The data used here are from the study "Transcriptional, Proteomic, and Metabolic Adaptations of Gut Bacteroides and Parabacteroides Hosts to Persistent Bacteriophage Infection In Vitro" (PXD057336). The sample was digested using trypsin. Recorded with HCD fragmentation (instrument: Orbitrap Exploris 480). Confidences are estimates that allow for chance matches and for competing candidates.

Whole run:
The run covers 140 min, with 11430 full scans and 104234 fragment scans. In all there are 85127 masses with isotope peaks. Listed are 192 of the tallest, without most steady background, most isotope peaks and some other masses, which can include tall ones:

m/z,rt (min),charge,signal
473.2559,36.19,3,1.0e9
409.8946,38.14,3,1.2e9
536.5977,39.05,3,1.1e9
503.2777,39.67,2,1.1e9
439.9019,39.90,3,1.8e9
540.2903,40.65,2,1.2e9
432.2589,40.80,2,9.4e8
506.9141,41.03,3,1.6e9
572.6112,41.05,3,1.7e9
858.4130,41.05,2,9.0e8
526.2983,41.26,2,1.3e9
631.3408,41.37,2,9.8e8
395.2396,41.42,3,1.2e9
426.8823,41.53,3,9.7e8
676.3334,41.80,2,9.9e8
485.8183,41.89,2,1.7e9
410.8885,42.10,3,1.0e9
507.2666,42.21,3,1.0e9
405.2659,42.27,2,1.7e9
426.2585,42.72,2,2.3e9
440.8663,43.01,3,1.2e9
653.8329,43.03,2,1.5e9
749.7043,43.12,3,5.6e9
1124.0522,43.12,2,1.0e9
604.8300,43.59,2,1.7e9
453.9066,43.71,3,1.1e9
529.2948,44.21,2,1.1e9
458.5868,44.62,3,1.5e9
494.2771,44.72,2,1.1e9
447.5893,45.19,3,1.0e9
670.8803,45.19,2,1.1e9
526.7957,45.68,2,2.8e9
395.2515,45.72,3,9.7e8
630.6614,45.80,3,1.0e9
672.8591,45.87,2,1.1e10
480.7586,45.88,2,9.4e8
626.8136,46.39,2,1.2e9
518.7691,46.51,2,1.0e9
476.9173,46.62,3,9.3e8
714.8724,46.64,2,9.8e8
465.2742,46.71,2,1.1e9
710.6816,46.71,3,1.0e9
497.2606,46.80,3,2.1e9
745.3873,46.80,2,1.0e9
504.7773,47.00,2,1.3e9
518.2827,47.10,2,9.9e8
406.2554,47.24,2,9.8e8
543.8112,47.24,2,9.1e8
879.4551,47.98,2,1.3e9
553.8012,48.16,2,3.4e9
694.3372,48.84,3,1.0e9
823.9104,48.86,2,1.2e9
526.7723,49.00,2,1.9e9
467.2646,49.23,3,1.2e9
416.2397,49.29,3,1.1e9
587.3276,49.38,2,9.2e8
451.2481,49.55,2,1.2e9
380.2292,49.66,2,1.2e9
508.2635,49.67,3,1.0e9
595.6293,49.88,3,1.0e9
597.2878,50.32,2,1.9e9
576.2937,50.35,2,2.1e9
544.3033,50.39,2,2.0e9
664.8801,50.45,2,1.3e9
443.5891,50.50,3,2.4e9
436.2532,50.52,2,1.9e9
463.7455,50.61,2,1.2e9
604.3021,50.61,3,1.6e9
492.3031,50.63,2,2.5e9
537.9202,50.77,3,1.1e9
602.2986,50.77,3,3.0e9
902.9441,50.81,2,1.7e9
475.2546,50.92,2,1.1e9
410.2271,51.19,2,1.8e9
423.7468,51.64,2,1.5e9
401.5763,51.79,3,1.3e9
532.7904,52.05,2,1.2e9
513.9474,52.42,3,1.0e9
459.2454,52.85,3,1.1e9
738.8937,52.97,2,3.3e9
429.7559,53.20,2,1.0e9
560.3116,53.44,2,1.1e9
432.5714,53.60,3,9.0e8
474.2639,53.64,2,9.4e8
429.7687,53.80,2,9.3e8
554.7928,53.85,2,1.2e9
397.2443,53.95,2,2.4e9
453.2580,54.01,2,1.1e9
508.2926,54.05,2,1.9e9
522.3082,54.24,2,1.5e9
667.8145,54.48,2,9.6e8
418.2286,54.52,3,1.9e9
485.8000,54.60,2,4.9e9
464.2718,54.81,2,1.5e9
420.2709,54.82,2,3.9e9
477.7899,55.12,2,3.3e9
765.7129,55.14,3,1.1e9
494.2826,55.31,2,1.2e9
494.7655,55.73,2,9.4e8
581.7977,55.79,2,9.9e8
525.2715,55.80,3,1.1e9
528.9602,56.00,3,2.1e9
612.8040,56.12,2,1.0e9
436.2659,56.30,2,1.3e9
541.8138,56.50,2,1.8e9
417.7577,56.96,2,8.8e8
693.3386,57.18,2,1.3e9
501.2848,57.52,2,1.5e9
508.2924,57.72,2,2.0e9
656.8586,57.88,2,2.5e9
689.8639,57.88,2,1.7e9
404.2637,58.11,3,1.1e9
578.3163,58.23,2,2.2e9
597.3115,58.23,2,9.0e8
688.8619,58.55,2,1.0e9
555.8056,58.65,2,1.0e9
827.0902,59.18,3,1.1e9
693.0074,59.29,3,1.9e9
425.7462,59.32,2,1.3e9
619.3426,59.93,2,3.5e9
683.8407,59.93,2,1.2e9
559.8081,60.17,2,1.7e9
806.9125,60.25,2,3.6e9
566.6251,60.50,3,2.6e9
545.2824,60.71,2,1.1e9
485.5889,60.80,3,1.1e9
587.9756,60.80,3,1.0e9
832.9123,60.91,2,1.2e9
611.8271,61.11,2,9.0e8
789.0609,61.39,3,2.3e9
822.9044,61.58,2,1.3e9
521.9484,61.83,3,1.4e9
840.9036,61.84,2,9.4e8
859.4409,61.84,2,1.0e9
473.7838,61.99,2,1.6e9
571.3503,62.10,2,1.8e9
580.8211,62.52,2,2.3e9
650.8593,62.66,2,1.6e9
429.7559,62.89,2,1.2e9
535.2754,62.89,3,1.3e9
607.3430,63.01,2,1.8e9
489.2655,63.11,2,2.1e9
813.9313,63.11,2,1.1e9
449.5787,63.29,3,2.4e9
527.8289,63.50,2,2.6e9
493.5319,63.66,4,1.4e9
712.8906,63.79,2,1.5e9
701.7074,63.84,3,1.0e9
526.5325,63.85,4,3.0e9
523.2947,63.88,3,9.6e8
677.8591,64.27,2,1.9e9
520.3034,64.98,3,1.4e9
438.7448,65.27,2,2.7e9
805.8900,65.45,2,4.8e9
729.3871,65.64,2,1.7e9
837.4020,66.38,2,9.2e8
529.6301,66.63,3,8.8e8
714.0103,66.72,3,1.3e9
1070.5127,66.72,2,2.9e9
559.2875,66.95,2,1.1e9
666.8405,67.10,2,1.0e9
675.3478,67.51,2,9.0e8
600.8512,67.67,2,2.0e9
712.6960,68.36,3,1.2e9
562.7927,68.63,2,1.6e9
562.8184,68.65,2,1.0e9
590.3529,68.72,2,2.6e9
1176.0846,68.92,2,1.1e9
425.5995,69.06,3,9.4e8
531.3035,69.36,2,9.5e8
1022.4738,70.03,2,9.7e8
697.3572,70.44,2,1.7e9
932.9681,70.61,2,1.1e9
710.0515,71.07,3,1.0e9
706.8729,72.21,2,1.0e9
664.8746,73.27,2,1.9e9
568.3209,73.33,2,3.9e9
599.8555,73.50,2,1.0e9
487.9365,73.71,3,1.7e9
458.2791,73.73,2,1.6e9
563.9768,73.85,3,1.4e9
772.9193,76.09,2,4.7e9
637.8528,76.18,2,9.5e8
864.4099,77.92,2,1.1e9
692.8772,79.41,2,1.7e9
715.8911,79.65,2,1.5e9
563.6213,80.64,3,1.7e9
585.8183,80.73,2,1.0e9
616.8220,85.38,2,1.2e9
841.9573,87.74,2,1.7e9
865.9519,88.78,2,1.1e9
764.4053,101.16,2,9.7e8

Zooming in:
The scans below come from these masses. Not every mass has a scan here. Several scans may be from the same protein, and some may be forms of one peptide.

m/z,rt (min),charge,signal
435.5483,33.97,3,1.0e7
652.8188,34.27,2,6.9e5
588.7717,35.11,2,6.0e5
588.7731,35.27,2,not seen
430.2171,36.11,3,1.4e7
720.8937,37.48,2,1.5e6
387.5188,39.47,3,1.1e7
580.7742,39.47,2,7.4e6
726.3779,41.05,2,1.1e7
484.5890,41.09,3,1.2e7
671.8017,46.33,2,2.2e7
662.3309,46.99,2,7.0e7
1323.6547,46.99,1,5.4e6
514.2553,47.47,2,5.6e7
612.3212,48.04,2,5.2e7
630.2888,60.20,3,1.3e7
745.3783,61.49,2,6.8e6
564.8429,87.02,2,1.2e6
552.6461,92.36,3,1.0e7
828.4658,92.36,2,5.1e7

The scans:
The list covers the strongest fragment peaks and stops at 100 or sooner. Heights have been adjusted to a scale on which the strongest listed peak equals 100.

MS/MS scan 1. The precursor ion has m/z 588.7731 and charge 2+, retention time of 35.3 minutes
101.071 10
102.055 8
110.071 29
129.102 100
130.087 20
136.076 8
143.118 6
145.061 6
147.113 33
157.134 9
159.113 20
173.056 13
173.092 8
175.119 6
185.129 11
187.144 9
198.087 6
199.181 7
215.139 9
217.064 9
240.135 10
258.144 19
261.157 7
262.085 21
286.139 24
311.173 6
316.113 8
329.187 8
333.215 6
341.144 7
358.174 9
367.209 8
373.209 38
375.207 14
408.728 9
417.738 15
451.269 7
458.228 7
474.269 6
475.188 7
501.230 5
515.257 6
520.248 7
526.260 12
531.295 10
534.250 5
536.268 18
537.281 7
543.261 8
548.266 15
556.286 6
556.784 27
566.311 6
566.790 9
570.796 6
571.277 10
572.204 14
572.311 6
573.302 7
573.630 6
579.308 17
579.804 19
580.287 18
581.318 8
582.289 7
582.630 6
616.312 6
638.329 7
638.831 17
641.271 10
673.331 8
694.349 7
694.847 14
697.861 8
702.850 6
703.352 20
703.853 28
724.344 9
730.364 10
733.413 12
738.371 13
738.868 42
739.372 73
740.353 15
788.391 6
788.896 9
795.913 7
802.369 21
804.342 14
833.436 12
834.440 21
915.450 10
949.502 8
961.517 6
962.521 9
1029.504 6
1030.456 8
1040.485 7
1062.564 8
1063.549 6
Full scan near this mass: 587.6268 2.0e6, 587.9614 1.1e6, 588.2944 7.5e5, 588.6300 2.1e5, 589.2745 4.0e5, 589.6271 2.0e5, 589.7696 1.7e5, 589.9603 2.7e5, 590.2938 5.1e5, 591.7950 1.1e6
Proposed sequence: M(ox)NIEHYPEK [99%]
Labelled peaks: 129.102 [y1-H2O], 373.209 [y3], 147.113 [y1], 110.071 [H immonium], 262.085 [b2], 802.369 [y6], 130.087 [y1-NH3], 258.144 [y2-H2O], 536.268 [y4], 804.342 [b6], 915.450 [y7], 641.271 [b5], 673.331 [y5], 136.076 [Y immonium], 102.055 [E immonium], 458.228 [y7 2+], 515.257 [y8 2+], 311.173 [b3-CH4SO], 198.087 [b2-CH4SO], 1029.504 [y8]

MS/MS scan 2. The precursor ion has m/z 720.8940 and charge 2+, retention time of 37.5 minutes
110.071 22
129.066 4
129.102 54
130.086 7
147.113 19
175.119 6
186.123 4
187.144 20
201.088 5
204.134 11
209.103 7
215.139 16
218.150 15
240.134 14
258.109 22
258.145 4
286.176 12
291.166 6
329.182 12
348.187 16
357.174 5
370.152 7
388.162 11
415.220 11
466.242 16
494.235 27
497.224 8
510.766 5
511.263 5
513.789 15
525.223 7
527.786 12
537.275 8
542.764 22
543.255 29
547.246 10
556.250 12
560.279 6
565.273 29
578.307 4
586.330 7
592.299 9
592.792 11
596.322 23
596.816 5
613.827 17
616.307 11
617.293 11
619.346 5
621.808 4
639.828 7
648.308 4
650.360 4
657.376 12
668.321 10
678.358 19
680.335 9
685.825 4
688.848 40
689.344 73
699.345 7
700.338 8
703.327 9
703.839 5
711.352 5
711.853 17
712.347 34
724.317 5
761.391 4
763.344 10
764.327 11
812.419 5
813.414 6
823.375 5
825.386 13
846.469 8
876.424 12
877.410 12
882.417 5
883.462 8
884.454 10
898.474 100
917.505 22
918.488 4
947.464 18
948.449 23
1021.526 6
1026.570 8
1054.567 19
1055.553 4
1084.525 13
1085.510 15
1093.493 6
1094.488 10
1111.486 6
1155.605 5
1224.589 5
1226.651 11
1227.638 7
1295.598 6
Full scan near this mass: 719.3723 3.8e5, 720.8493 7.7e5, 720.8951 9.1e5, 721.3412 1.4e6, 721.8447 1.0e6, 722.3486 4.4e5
Proposed sequence: TIAEKPNTPTNVR [99%]
Labelled peaks: 898.474 [y8], 187.144 [a2], 613.827 [y11 2+], 215.139 [b2], 513.789 [y9 2+], 286.176 [b3], 1226.651 [y11], 415.220 [b4], 1026.570 [y9], 586.330 [y5], 175.119 [y1], 1155.605 [y10], 578.307 [y10 2+]

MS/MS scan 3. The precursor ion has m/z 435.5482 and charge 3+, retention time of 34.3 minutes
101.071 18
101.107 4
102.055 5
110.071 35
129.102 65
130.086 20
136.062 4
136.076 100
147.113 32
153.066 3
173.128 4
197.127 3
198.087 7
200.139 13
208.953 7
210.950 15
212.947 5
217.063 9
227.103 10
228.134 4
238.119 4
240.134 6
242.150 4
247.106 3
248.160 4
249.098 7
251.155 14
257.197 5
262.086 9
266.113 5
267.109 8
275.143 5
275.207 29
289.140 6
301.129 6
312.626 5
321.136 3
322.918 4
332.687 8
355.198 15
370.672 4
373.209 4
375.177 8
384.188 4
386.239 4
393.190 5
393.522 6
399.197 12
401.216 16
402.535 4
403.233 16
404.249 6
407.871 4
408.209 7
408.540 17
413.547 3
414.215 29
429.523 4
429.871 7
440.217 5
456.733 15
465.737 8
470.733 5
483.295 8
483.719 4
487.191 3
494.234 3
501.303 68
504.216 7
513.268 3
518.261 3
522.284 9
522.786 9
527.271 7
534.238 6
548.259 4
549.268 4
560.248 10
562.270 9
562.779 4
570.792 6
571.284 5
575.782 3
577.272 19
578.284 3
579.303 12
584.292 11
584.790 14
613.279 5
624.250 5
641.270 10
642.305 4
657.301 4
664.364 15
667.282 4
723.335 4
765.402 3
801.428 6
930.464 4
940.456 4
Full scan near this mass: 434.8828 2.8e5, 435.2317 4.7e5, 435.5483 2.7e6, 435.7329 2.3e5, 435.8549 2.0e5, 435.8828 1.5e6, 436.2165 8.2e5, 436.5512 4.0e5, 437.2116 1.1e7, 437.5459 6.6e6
Against scan 1, the neutral mass is about 128.09 Da heavier. The peaks in common include scan 1's b2, b5 and y1. Moved by the same mass, divided by the ion's charge: that scan's y3 to 501.303 (y4 here), y4 to 664.364 (y5 here), y5 to 801.428 (y6 here), y6 to 930.464 (y7 here), y7 2+ to 522.284 (y8 2+ here).
Proposed sequence: M(ox)NIEHYPEKK [99%]
Labelled peaks: 136.076 [Y immonium], 501.303 [y4], 129.102 [y1-H2O], 110.071 [H immonium], 147.113 [y1], 275.207 [y2], 414.215 [precursor-CH4SO 3+], 130.086 [y1-NH3], 577.272 [b5-CH4SO], 401.216 [y6 2+], 456.733 [y7-H2O 2+], 664.364 [y5], 355.198 [PEK internal], 251.155 [y4 2+], 200.139 [NI-CO internal], 579.303 [y9 2+], 227.103 [PE internal], 641.270 [b5], 522.786 [y8 2+ iso1], 522.284 [y8 2+], 262.086 [b2], 332.687 [y5 2+], 267.109 [EH internal], 483.295 [y4-H2O], 465.737 [y7 2+], 198.087 [b2-CH4SO], 429.871 [precursor-NH3 3+], 504.216 [b4], 249.098 [EH-H2O internal], 570.792 [y9-NH3 2+], 801.428 [y6], 404.249 [y3], 301.129 [HY internal], 613.279 [a5], 102.055 [E immonium], 312.626 [b5-NH3 2+], 257.197 [y2-H2O], 624.250 [b5-NH3], 930.464 [y7], 242.150 [y4-H2O 2+], 228.134 [NI internal], 101.107 [K immonium], 386.239 [y3-H2O], 321.136 [b5 2+], 513.268 [y8-H2O 2+], 487.191 [b4-NH3], 518.261 [YPEK internal], 494.234 [NIEH internal]

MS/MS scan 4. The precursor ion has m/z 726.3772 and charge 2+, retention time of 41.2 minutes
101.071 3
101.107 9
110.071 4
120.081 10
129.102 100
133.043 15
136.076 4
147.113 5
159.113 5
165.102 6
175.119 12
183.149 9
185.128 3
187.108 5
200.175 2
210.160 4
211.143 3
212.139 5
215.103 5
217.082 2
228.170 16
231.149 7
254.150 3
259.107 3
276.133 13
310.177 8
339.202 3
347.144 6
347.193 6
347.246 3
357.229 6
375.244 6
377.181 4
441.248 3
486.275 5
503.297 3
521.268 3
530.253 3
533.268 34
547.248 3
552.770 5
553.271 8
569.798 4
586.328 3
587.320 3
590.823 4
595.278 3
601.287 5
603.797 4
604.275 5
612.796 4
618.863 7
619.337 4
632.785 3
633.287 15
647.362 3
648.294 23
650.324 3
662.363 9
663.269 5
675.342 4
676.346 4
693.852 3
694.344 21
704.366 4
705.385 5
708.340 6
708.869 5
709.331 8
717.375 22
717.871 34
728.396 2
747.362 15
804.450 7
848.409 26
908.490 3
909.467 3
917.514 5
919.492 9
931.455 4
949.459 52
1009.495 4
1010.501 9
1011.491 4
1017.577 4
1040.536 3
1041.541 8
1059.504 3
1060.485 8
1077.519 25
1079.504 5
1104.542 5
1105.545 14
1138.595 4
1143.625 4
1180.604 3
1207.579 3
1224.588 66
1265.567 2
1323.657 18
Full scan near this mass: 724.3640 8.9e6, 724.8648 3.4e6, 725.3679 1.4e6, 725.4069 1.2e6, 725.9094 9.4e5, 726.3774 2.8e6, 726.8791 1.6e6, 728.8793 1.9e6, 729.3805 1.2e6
Proposed sequence: KVFQTTVDGETAR [99%]
Labelled peaks: 1224.588 [y11], 949.459 [y9], 717.871 [precursor-NH3 2+], 533.268 [y5], 848.409 [y8], 1077.519 [y10], 648.294 [y6], 717.375 [precursor-H2O 2+], 1323.657 [y12], 228.170 [b2], 747.362 [y7], 1105.545 [b10], 276.133 [FQ internal], 175.119 [y1], 120.081 [F immonium], 919.492 [b8], 101.107 [a1], 1060.485 [y10-NH3], 553.271 [b10 2+], 804.450 [b7], 375.244 [b3], 357.229 [b3-H2O], 486.275 [b4-NH3], 187.108 [VD-CO internal], 215.103 [VD internal], 604.275 [y11-NH3 2+], 705.385 [b6], 603.797 [b11 2+], 210.160 [b2-H2O], 931.455 [y9-H2O], 377.181 [FQT internal], 612.796 [y11 2+], 211.143 [b2-NH3], 1059.504 [y10-H2O], 587.320 [b5-NH3], 586.328 [b5-H2O], 503.297 [b4], 347.246 [a3], 530.253 [y10-H2O 2+], 101.071 [Q immonium], 200.175 [a2]

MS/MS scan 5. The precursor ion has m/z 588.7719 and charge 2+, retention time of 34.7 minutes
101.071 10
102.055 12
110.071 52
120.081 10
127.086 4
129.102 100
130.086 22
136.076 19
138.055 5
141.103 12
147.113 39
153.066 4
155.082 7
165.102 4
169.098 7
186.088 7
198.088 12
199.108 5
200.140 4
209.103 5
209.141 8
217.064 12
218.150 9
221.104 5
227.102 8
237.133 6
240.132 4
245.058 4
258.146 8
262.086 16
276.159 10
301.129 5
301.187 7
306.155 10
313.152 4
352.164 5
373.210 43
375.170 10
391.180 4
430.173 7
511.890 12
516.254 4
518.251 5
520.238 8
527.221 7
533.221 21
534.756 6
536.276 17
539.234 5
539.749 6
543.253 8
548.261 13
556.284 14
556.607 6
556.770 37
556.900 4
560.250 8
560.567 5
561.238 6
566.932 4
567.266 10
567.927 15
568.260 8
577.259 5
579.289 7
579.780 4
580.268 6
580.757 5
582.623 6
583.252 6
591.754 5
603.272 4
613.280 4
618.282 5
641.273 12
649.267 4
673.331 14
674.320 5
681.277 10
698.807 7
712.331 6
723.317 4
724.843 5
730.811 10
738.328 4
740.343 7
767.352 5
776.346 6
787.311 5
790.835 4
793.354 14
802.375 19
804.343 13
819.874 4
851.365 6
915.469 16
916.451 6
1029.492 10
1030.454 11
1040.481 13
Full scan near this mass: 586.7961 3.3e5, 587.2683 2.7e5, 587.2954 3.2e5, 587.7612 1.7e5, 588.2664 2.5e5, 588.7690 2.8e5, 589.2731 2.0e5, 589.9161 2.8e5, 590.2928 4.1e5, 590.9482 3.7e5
Same precursor as scan 1. The peaks in common include that scan's b6, y1, y3, y4, y5, y6, y7 and y8.
Proposed sequence: M(ox)NIEHYPEK [99%]
Labelled peaks: 129.102 [y1-H2O], 110.071 [H immonium], 373.210 [y3], 147.113 [y1], 556.770 [precursor-CH4SO 2+], 130.086 [y1-NH3], 136.076 [Y immonium], 802.375 [y6], 536.276 [y4], 262.086 [b2], 915.469 [y7], 673.331 [y5], 804.343 [b6], 102.055 [E immonium], 641.273 [b5], 198.088 [b2-CH4SO], 375.170 [b3], 276.159 [y2], 1029.492 [y8], 258.146 [y2-H2O], 430.173 [EHY internal], 740.343 [b6-CH4SO], 580.268 [precursor-NH3 2+], 776.346 [a6], 787.311 [b6-NH3], 613.280 [a5], 245.058 [b2-NH3]

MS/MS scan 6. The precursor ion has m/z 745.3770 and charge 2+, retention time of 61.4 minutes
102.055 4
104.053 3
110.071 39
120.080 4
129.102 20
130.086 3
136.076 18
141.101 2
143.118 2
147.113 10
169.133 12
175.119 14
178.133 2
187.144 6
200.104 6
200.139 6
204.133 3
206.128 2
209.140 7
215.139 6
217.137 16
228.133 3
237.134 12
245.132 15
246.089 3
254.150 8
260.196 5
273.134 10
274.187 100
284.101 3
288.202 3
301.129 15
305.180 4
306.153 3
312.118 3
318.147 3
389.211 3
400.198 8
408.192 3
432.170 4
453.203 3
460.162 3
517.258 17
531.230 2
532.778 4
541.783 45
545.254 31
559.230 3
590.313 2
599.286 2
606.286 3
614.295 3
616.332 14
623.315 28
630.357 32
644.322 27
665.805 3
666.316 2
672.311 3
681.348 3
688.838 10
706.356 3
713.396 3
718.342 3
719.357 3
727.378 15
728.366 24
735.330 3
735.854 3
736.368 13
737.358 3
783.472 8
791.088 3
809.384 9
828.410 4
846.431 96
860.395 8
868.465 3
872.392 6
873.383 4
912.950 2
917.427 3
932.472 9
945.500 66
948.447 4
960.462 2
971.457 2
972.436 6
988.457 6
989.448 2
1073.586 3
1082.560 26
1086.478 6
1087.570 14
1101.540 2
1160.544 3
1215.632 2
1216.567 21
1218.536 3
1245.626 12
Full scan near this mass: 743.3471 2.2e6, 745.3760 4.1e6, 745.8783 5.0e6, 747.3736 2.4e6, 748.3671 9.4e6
Proposed sequence: LMYHVTDGALDVR [99%]
Labelled peaks: 274.187 [y2], 846.431 [y8], 945.500 [y9], 541.783 [y10 2+], 110.071 [H immonium], 630.357 [y6], 545.254 [b4], 623.315 [y11 2+], 644.322 [b5], 1082.560 [y10], 1216.567 [b11], 136.076 [Y immonium], 517.258 [a4], 217.137 [a2], 727.378 [y7-H2O], 301.129 [YH internal], 245.132 [b2], 175.119 [y1], 736.368 [precursor-H2O 2+], 237.134 [HV internal], 1245.626 [y11], 273.134 [YH-CO internal], 688.838 [y12 2+], 400.198 [YHV internal], 860.395 [b7], 209.140 [HV-CO internal], 988.457 [b9], 532.778 [y10-H2O 2+], 432.170 [MYH internal], 104.053 [M immonium], 408.192 [b3], 917.427 [b8], 389.211 [y3], 1101.540 [b10], 960.462 [a9]

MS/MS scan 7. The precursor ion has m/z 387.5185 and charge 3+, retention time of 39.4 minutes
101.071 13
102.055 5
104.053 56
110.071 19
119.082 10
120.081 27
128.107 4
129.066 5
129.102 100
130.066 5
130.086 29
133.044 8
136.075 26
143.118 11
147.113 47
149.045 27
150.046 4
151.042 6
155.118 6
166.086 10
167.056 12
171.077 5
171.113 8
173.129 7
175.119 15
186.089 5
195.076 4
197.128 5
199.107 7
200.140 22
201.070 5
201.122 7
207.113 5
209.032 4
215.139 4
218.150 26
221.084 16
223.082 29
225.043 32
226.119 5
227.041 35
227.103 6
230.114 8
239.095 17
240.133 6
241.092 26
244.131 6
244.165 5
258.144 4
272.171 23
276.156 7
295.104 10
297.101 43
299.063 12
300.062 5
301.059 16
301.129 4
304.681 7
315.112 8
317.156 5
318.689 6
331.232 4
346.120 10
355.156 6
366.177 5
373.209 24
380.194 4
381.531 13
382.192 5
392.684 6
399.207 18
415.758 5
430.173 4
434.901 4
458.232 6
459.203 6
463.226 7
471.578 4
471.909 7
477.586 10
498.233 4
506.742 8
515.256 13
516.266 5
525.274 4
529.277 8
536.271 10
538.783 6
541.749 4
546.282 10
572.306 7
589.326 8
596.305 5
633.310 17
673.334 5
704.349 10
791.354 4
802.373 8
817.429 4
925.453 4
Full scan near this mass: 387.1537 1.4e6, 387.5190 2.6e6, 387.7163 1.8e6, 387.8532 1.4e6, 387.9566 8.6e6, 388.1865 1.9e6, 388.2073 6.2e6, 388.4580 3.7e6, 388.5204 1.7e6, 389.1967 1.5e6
Relative to scan 5, the neutral mass is about 16.00 Da lighter. Recurring here: that scan's y1, y2, y3, y4, y5 and y6.
Proposed sequence: MNIEHYPEK [99%]
Labelled peaks: 129.102 [y1-H2O], 104.053 [M immonium], 147.113 [y1], 130.086 [y1-NH3], 136.075 [Y immonium], 373.209 [y3], 110.071 [H immonium], 515.256 [y8 2+], 536.271 [y4], 802.373 [y6], 506.742 [y8-NH3 2+], 276.156 [y2], 392.684 [y6-H2O 2+], 458.232 [y7 2+], 673.334 [y5], 130.066 [y2-NH3 2+], 102.055 [E immonium], 430.173 [EHY internal], 380.194 [IEH internal], 258.144 [y2-H2O]

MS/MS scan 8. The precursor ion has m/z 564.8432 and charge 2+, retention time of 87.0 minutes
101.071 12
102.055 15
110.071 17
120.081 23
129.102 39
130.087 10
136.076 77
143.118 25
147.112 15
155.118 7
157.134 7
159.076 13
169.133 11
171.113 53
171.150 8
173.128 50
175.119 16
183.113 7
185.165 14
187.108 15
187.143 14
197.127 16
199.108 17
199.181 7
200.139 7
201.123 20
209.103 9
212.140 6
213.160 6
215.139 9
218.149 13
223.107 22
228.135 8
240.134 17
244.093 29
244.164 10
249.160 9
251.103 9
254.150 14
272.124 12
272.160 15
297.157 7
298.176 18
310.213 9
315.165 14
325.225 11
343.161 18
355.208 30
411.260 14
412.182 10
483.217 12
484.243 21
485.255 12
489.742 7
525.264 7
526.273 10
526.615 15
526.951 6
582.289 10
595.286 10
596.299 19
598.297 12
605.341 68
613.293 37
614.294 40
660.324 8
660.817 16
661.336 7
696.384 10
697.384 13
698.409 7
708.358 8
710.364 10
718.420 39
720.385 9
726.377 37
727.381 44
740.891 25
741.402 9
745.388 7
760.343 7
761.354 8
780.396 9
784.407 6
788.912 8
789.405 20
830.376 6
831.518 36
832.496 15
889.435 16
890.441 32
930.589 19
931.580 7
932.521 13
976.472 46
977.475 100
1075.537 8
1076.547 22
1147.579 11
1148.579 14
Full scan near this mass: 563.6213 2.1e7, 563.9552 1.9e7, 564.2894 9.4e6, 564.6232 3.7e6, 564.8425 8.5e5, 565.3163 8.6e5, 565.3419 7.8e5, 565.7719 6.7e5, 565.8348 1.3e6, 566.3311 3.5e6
Proposed sequence: TPVLLPYLGR [99%]
Labelled peaks: 136.076 [Y immonium], 605.341 [y5], 171.113 [a2], 718.420 [y6], 831.518 [y7], 930.589 [y8], 298.176 [b3], 199.108 [b2], 175.119 [y1], 411.260 [b4], 310.213 [PVL internal]

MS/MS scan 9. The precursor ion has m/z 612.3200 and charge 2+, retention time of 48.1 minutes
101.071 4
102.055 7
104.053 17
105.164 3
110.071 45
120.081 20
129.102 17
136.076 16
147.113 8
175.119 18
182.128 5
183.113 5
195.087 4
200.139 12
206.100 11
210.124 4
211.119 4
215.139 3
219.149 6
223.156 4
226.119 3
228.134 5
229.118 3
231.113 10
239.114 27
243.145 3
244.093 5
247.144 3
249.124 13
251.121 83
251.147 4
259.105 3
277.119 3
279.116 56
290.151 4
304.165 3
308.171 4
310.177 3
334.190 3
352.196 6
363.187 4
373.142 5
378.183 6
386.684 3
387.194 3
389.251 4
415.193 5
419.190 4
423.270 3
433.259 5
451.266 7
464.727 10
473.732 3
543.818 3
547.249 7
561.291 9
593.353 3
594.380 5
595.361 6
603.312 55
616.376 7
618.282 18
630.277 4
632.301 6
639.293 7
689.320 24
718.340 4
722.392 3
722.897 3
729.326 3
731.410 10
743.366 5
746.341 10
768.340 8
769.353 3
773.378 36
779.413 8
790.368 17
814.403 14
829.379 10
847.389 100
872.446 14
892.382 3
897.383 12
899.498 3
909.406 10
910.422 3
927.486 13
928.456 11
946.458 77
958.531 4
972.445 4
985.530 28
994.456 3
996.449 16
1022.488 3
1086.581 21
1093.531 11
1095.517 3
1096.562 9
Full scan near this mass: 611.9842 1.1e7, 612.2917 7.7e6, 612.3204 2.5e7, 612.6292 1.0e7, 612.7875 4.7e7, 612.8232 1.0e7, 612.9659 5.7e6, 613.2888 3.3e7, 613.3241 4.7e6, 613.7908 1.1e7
Proposed sequence: HTIVPDEISGR [99%]
Labelled peaks: 603.312 [precursor-H2O 2+], 110.071 [H immonium], 773.378 [y7], 985.530 [y9], 239.114 [b2], 1086.581 [y10], 175.119 [y1], 872.446 [y8], 102.055 [E immonium], 451.266 [b4], 378.183 [y7-H2O 2+], 352.196 [b3], 433.259 [b4-H2O], 211.119 [a2], 423.270 [a4], 334.190 [b3-H2O], 387.194 [y7 2+]
Apparently also in the isolation window: MFVGTAAQEDR [z=2] - 279.116 [b2], 419.190 [y3], 547.249 [y4], 618.282 [y5], 689.320 [y6], 790.368 [y7], 847.389 [y8], 946.458 [y9], 1093.531 [y10]

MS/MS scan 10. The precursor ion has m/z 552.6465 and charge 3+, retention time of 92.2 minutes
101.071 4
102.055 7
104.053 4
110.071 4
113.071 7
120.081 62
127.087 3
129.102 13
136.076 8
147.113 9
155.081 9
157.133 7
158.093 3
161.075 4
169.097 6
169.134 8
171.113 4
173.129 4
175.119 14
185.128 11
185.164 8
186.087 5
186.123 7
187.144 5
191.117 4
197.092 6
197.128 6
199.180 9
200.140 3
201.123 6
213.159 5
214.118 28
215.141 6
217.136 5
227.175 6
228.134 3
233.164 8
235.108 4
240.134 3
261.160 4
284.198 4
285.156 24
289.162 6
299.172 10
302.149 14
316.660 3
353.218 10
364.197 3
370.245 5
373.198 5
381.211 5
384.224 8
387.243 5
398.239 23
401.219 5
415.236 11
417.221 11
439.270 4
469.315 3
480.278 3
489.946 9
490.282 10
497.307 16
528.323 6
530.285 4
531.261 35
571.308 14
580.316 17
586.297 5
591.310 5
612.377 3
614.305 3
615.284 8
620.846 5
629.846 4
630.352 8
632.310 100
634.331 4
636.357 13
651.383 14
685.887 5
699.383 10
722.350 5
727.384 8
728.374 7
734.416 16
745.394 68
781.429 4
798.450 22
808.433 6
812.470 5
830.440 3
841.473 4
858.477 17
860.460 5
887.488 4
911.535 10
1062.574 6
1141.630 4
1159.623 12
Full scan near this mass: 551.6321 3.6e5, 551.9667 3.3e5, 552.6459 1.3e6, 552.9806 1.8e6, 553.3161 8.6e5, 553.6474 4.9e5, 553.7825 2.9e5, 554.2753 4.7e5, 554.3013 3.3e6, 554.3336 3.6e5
Proposed sequence: VNAIVPGFLLTNQNR [99%]
Labelled peaks: 632.310 [y5], 745.394 [y6], 120.081 [F immonium], 531.261 [y4], 214.118 [b2], 285.156 [b3], 398.239 [b4], 798.450 [b8], 580.316 [y10 2+], 858.477 [y7], 497.307 [b5], 302.149 [PGF internal], 651.383 [b7], 175.119 [y1], 571.308 [y10-H2O 2+], 1159.623 [y10], 415.236 [PGFL internal], 417.221 [y3], 185.128 [AI internal], 911.535 [b9], 299.172 [NAI internal], 199.180 [LL-CO internal], 155.081 [PG internal], 185.164 [IV-CO internal], 233.164 [FL-CO internal], 169.134 [VP-CO internal], 727.384 [y6-H2O], 615.284 [y5-NH3], 186.123 [a2], 728.374 [y6-NH3], 157.133 [AI-CO internal], 197.128 [VP internal], 289.162 [y2], 197.092 [b2-NH3], 1062.574 [y9], 227.175 [LL internal], 215.141 [LT internal], 186.087 [NA internal], 187.144 [LT-CO internal], 401.219 [VPGF internal], 373.198 [y6 2+], 213.159 [IV internal], 620.846 [y11-H2O 2+], 381.211 [b4-NH3], 370.245 [a4], 781.429 [b8-NH3], 629.846 [y11 2+], 101.071 [Q immonium], 261.160 [FL internal], 284.198 [AIV internal], 158.093 [y1-NH3], 364.197 [y6-H2O 2+], 127.087 [PG-CO internal], 316.660 [y5 2+], 469.315 [a5], 480.278 [b5-NH3], 614.305 [y5-H2O]

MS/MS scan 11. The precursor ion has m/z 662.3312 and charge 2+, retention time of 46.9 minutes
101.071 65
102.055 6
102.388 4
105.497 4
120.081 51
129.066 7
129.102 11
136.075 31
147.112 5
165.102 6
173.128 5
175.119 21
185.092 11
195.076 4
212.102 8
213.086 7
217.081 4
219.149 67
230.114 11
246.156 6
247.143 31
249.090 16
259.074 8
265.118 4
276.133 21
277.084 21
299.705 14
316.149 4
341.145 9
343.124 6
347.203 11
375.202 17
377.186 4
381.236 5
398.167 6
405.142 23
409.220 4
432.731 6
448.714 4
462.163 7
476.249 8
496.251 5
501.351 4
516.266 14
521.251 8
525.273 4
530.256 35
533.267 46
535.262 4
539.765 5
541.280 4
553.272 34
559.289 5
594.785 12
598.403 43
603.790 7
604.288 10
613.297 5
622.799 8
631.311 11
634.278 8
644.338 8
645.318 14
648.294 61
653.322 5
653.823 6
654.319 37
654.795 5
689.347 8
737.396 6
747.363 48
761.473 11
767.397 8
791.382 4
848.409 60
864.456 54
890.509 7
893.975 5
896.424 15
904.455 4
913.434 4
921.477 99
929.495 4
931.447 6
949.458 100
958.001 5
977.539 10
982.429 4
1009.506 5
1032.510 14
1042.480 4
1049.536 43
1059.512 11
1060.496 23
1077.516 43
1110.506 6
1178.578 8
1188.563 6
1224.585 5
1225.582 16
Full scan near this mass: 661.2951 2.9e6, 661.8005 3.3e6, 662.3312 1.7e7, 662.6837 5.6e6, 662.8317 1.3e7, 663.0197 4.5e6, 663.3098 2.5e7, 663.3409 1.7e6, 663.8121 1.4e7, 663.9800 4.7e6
Relative to scan 4, this peptide measures about 128.09 Da lighter. The peaks in common include that scan's y1, y5, y6, y7, y9, y10 and y11. Shifted by that mass: scan 4's b4 to 375.202 (b3 here).
Proposed sequence: VFQTTVDGETAR [99%]
Labelled peaks: 949.458 [y9], 219.149 [a2], 101.071 [Q immonium], 648.294 [y6], 848.409 [b8], 120.081 [F immonium], 747.363 [y7], 533.267 [y5], 1077.516 [y10], 530.256 [y10-H2O 2+], 247.143 [b2], 1060.496 [b10-H2O], 276.133 [FQ internal], 175.119 [y1], 375.202 [b3], 1059.512 [y10-H2O], 230.114 [QT internal], 347.203 [y3], 604.288 [y11-NH3 2+], 212.102 [QT-H2O internal], 476.249 [b4], 603.790 [y11-H2O 2+], 246.156 [y2], 102.055 [E immonium], 931.447 [y9-H2O], 653.823 [precursor-NH3 2+], 559.289 [b5-H2O], 1224.585 [y11], 653.322 [precursor-H2O 2+], 316.149 [TVD internal]
Apparently also in the isolation window: M(ox)EQGPLTGSYAR [z=2] - 277.084 [b2], 405.142 [b3], 409.220 [y3], 462.163 [b4], 496.251 [y4], 553.272 [y5], 654.319 [y6], 864.456 [y8], 921.477 [y9], 1049.536 [y10], 1178.578 [y11]

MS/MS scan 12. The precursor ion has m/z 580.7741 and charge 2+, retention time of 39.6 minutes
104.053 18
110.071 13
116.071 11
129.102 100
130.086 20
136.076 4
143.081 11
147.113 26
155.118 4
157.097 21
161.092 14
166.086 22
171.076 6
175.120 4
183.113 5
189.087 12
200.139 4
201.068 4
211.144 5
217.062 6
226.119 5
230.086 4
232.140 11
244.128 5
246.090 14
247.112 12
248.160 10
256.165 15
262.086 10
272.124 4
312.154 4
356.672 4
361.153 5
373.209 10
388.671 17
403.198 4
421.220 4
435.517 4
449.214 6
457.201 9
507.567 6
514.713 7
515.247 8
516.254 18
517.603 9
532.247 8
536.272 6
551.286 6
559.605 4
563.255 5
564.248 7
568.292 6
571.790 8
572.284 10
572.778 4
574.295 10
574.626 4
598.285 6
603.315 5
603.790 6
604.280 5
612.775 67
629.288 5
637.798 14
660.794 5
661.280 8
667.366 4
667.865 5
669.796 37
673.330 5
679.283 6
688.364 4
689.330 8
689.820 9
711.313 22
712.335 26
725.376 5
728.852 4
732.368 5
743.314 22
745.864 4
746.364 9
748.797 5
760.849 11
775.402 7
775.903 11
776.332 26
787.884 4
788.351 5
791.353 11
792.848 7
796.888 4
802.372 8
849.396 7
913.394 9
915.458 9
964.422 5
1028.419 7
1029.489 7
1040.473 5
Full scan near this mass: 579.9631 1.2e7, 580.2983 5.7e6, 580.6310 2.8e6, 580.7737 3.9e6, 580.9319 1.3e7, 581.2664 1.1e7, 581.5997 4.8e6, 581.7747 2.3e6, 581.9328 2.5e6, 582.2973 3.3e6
The same neutral mass as scan 7, in a different charge state and at about the same time. The peaks in common include that scan's y1, y3, y4, y5, y6 and y8 2+.
Proposed sequence: MNIEHYPEK [90%]
Labelled peaks: 129.102 [y1-H2O], 147.113 [y1], 130.086 [y1-NH3], 104.053 [M immonium], 246.090 [b2], 110.071 [H immonium], 373.209 [y3], 915.458 [y7], 802.372 [y6], 515.247 [y8 2+], 1029.489 [y8], 536.272 [y4], 673.330 [y5], 136.076 [Y immonium]
Apparently also in the isolation window: GVVM(ox)NPVDHPM(ox)GGGEGR [z=3] - 157.097 [b2], 175.120 [y1], 232.140 [y2], 256.165 [b3], 403.198 [b4], 532.247 [y6], 679.283 [y7], 776.332 [y8], 913.394 [y9], 1028.419 [y10]

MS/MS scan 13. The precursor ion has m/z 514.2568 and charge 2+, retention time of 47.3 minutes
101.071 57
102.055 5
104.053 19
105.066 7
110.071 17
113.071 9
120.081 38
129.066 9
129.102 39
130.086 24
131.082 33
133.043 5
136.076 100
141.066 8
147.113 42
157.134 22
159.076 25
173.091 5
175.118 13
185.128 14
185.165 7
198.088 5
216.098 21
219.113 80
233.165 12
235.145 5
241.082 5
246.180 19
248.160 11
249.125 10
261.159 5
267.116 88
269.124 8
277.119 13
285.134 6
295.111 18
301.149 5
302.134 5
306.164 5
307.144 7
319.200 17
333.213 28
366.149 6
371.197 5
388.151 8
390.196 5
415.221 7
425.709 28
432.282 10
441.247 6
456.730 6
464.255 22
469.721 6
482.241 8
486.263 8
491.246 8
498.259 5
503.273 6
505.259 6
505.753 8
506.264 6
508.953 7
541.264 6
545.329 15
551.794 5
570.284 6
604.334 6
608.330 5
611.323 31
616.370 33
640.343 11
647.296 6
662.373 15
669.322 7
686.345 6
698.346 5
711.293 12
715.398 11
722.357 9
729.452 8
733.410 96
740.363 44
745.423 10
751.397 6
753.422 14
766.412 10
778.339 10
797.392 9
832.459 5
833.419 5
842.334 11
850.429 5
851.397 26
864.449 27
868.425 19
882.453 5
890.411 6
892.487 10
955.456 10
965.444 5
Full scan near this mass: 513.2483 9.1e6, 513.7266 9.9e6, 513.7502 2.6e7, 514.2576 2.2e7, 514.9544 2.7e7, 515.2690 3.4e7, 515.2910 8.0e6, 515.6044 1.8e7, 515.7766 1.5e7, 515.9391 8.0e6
Proposed sequence: YMATELATK [90%]
Labelled peaks: 136.076 [Y immonium], 733.410 [y7], 267.116 [a2], 147.113 [y1], 129.102 [y1-H2O], 864.449 [y8], 130.086 [y1-NH3], 104.053 [M immonium], 295.111 [b2], 319.200 [y3], 662.373 [y6], 715.398 [y7-H2O], 248.160 [y2], 432.282 [y4], 505.753 [precursor-NH3 2+], 415.221 [ATEL internal], 366.149 [b3], 505.259 [precursor-H2O 2+], 302.134 [ATE internal], 102.055 [E immonium]
Apparently also in the isolation window: ASQEFMSVK [z=2] - 159.076 [b2], 246.180 [y2], 333.213 [y3], 464.255 [y4], 611.323 [y5], 740.363 [y6], 868.425 [y7], 955.456 [y8]

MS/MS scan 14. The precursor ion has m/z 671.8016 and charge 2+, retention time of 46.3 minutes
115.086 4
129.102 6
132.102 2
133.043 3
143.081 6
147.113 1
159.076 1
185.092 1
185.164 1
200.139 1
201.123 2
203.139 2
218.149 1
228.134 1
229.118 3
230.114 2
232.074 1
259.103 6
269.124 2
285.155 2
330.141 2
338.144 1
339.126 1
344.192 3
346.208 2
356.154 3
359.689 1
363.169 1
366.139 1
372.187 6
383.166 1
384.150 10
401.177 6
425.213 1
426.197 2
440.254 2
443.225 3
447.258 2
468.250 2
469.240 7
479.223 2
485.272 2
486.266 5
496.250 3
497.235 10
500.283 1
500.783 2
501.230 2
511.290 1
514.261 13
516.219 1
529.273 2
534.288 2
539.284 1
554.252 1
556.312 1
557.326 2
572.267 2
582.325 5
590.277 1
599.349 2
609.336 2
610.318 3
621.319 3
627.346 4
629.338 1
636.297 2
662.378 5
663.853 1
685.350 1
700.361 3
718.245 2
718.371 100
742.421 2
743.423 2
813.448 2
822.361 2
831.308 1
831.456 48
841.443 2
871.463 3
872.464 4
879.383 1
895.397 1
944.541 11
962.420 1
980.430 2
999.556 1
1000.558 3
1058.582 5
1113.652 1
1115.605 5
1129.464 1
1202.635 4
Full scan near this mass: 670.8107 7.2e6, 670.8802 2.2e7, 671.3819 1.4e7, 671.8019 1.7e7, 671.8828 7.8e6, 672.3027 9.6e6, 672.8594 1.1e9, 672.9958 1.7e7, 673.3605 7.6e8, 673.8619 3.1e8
Proposed sequence: TGKDYAGEGTC(cam)AL [90%]
Labelled peaks: 133.043 [C(cam) immonium], 203.139 [y2], 822.361 [b8], 636.297 [b6], 132.102 [y1], 980.430 [b10], 962.420 [b10-H2O], 363.169 [y3], 159.076 [b2], 879.383 [b9]
Apparently also in the isolation window: EVIKEIQTAGPR [z=2] - 229.118 [b2], 629.338 [y6], 742.421 [y7], 871.463 [y8], 999.556 [y9]

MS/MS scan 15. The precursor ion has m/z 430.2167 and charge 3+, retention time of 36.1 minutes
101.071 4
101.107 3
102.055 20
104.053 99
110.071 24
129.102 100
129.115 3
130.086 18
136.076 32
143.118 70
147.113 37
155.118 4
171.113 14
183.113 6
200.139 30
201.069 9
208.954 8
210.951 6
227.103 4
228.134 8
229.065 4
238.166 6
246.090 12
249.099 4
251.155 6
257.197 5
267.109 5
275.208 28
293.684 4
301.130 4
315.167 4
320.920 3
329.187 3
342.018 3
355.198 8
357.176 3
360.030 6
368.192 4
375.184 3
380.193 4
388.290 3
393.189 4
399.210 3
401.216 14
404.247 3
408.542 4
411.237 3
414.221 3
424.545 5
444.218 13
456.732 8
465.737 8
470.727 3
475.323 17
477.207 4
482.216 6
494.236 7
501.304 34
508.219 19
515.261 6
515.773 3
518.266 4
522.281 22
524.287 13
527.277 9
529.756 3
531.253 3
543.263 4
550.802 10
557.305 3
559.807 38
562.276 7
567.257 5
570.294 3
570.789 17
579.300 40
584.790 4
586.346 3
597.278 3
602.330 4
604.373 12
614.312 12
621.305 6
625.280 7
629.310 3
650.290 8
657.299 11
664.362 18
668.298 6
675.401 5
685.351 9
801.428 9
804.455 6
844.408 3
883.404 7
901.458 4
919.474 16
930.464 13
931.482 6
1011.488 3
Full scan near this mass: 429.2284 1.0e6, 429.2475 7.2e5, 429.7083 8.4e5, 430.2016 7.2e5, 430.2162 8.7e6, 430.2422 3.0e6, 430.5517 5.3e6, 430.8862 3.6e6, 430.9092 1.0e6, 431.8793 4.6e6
Relative to scan 3, the neutral mass is about 15.99 Da lighter. Recurring here: that scan's y4 2+, y5, y6, y6 2+, y7, y7 2+, y8 2+ and y9 2+. Moved by the same mass: that scan's b2 to 246.090, b5 to 625.280.
Proposed sequence: MNIEHYPEKK [99%]
Labelled peaks: 129.102 [y1-H2O], 104.053 [M immonium], 579.300 [y9 2+], 147.113 [y1], 501.304 [y4], 136.076 [Y immonium], 200.139 [NI-CO internal], 275.208 [y2], 110.071 [H immonium], 522.281 [y8 2+], 102.055 [E immonium], 130.086 [y1-NH3], 664.362 [y5], 570.789 [y9-NH3 2+], 401.216 [y6 2+], 930.464 [y7], 246.090 [b2], 801.428 [y6], 465.737 [y7 2+], 355.198 [PEK internal], 228.134 [NI internal], 456.732 [y7-H2O 2+], 494.236 [NIEH internal], 625.280 [b5], 251.155 [y4 2+], 424.545 [precursor-NH3 3+], 257.197 [y2-H2O], 267.109 [EH internal], 380.193 [IEH internal], 227.103 [PE internal], 229.065 [b2-NH3], 301.130 [HY internal], 249.099 [EH-H2O internal], 101.107 [K immonium], 357.176 [NIE internal], 570.294 [y9-H2O 2+], 597.278 [a5], 404.247 [y3]
Apparently also in the isolation window: AGHTEATIDM(ox)AR [z=3] - 393.189 [y3], 508.219 [y4], 621.305 [y5], 668.298 [b7]

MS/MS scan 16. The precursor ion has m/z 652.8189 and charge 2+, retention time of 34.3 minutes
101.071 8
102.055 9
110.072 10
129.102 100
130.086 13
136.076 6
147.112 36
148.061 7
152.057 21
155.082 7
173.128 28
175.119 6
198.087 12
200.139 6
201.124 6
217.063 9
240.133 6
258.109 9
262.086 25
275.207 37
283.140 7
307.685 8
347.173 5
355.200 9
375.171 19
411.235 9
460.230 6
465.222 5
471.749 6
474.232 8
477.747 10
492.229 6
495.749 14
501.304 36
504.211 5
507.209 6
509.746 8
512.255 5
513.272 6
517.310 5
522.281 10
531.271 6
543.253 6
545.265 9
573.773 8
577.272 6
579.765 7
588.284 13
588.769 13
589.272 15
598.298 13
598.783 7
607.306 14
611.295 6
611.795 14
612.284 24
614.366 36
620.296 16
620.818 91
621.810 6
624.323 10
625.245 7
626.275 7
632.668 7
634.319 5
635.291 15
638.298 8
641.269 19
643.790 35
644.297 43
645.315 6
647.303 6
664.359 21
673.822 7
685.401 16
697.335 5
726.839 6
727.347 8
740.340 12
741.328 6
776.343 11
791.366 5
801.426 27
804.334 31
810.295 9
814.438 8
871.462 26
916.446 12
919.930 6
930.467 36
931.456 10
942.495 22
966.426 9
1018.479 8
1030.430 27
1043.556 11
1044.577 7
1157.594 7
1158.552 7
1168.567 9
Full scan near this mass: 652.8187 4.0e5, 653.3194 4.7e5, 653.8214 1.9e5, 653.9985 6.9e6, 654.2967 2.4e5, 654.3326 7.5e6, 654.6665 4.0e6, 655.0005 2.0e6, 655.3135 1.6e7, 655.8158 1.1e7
Same neutral mass as scan 3, at another charge and at about the same time. The peaks in common include scan 3's b5, y1, y2, y4, y5, y6, y7 and y8 2+.
Proposed sequence: M(ox)NIEHYPEKK [99%]
Labelled peaks: 129.102 [y1-H2O], 620.818 [precursor-CH4SO 2+], 644.297 [precursor-NH3 2+], 275.207 [y2], 501.304 [y4], 147.112 [y1], 930.467 [y7], 804.334 [b6], 801.426 [y6], 1030.430 [b8], 262.086 [b2], 664.359 [y5], 375.171 [b3], 641.269 [b5], 130.086 [y1-NH3], 198.087 [b2-CH4SO], 740.340 [b6-CH4SO], 1043.556 [y8], 776.343 [a6], 110.072 [H immonium], 522.281 [y8 2+], 355.200 [PEK internal], 966.426 [b8-CH4SO], 102.055 [E immonium], 1157.594 [y9], 579.765 [b9 2+], 577.272 [b5-CH4SO], 136.076 [Y immonium], 513.272 [y8-H2O 2+], 507.209 [b8-NH3 2+], 543.253 [IEHY internal], 347.173 [a3], 504.211 [b4]

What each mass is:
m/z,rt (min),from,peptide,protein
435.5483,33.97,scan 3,M(ox)NIEHYPEKK,N-acetyltransferase domain-containing protein (A0A6N2XCS8)
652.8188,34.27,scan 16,M(ox)NIEHYPEKK,N-acetyltransferase domain-containing protein (A0A6N2XCS8)
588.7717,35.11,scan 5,M(ox)NIEHYPEK,N-acetyltransferase domain-containing protein (A0A6N2XCS8)
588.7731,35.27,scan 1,M(ox)NIEHYPEK,N-acetyltransferase domain-containing protein (A0A6N2XCS8)
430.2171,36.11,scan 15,MNIEHYPEKK,N-acetyltransferase domain-containing protein (A0A6N2XCS8)
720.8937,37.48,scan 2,TIAEKPNTPTNVR,Glycosyl hydrolase-like 10 domain-containing protein (A0A6N2X606)
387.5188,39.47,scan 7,MNIEHYPEK,N-acetyltransferase domain-containing protein (A0A6N2XCS8)
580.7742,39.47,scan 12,MNIEHYPEK,N-acetyltransferase domain-containing protein (A0A6N2XCS8)
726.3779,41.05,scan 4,KVFQTTVDGETAR,N-acetyltransferase domain-containing protein (A0A6N2XCS8)
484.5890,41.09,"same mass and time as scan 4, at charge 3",KVFQTTVDGETAR,N-acetyltransferase domain-containing protein (A0A6N2XCS8)
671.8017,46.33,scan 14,TGKDYAGEGTC(cam)AL,N-acetyltransferase domain-containing protein (A0A6N2XCS8)
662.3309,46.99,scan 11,VFQTTVDGETAR,N-acetyltransferase domain-containing protein (A0A6N2XCS8)
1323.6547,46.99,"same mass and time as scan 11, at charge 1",VFQTTVDGETAR,N-acetyltransferase domain-containing protein (A0A6N2XCS8)
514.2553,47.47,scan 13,YMATELATK,"Oxidoreductase, short chain dehydrogenase/reductase family protein (A0A139KSN1)"
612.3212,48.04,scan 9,HTIVPDEISGR,N-acetyltransferase domain-containing protein (A0A6N2XCS8)
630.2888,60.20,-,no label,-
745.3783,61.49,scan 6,LMYHVTDGALDVR,N-acetyltransferase domain-containing protein (A0A6N2XCS8)
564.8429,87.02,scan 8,TPVLLPYLGR,Glycosyl hydrolase-like 10 domain-containing protein (A0A6N2X606)
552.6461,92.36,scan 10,VNAIVPGFLLTNQNR,"Oxidoreductase, short chain dehydrogenase/reductase family protein (A0A139KSN1)"
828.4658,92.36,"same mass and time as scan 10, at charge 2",VNAIVPGFLLTNQNR,"Oxidoreductase, short chain dehydrogenase/reductase family protein (A0A139KSN1)"

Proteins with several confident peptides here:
- Scans 1, 3, 4, 5, 6, 7, 9, 11, 12, 14, 15 and 16: 7 peptides of N-acetyltransferase domain-containing protein (BILFYP9_04579, A0A6N2XCS8, Bacteroides intestinalis). These scans cover residues 1-46 and 88-100 of its 100 residues.
- Scans 2 and 8: 2 peptides of Glycosyl hydrolase-like 10 domain-containing protein (BILFYP9_04240, A0A6N2X606, Bacteroides intestinalis). These scans cover residues 391-413 of its 480 residues.
- Scans 10 and 13: 2 peptides of Oxidoreductase, short chain dehydrogenase/reductase family protein (HMPREF2531_04810, A0A139KSN1, Bacteroides intestinalis). These scans cover residues 177-185 and 192-206 of its 269 residues.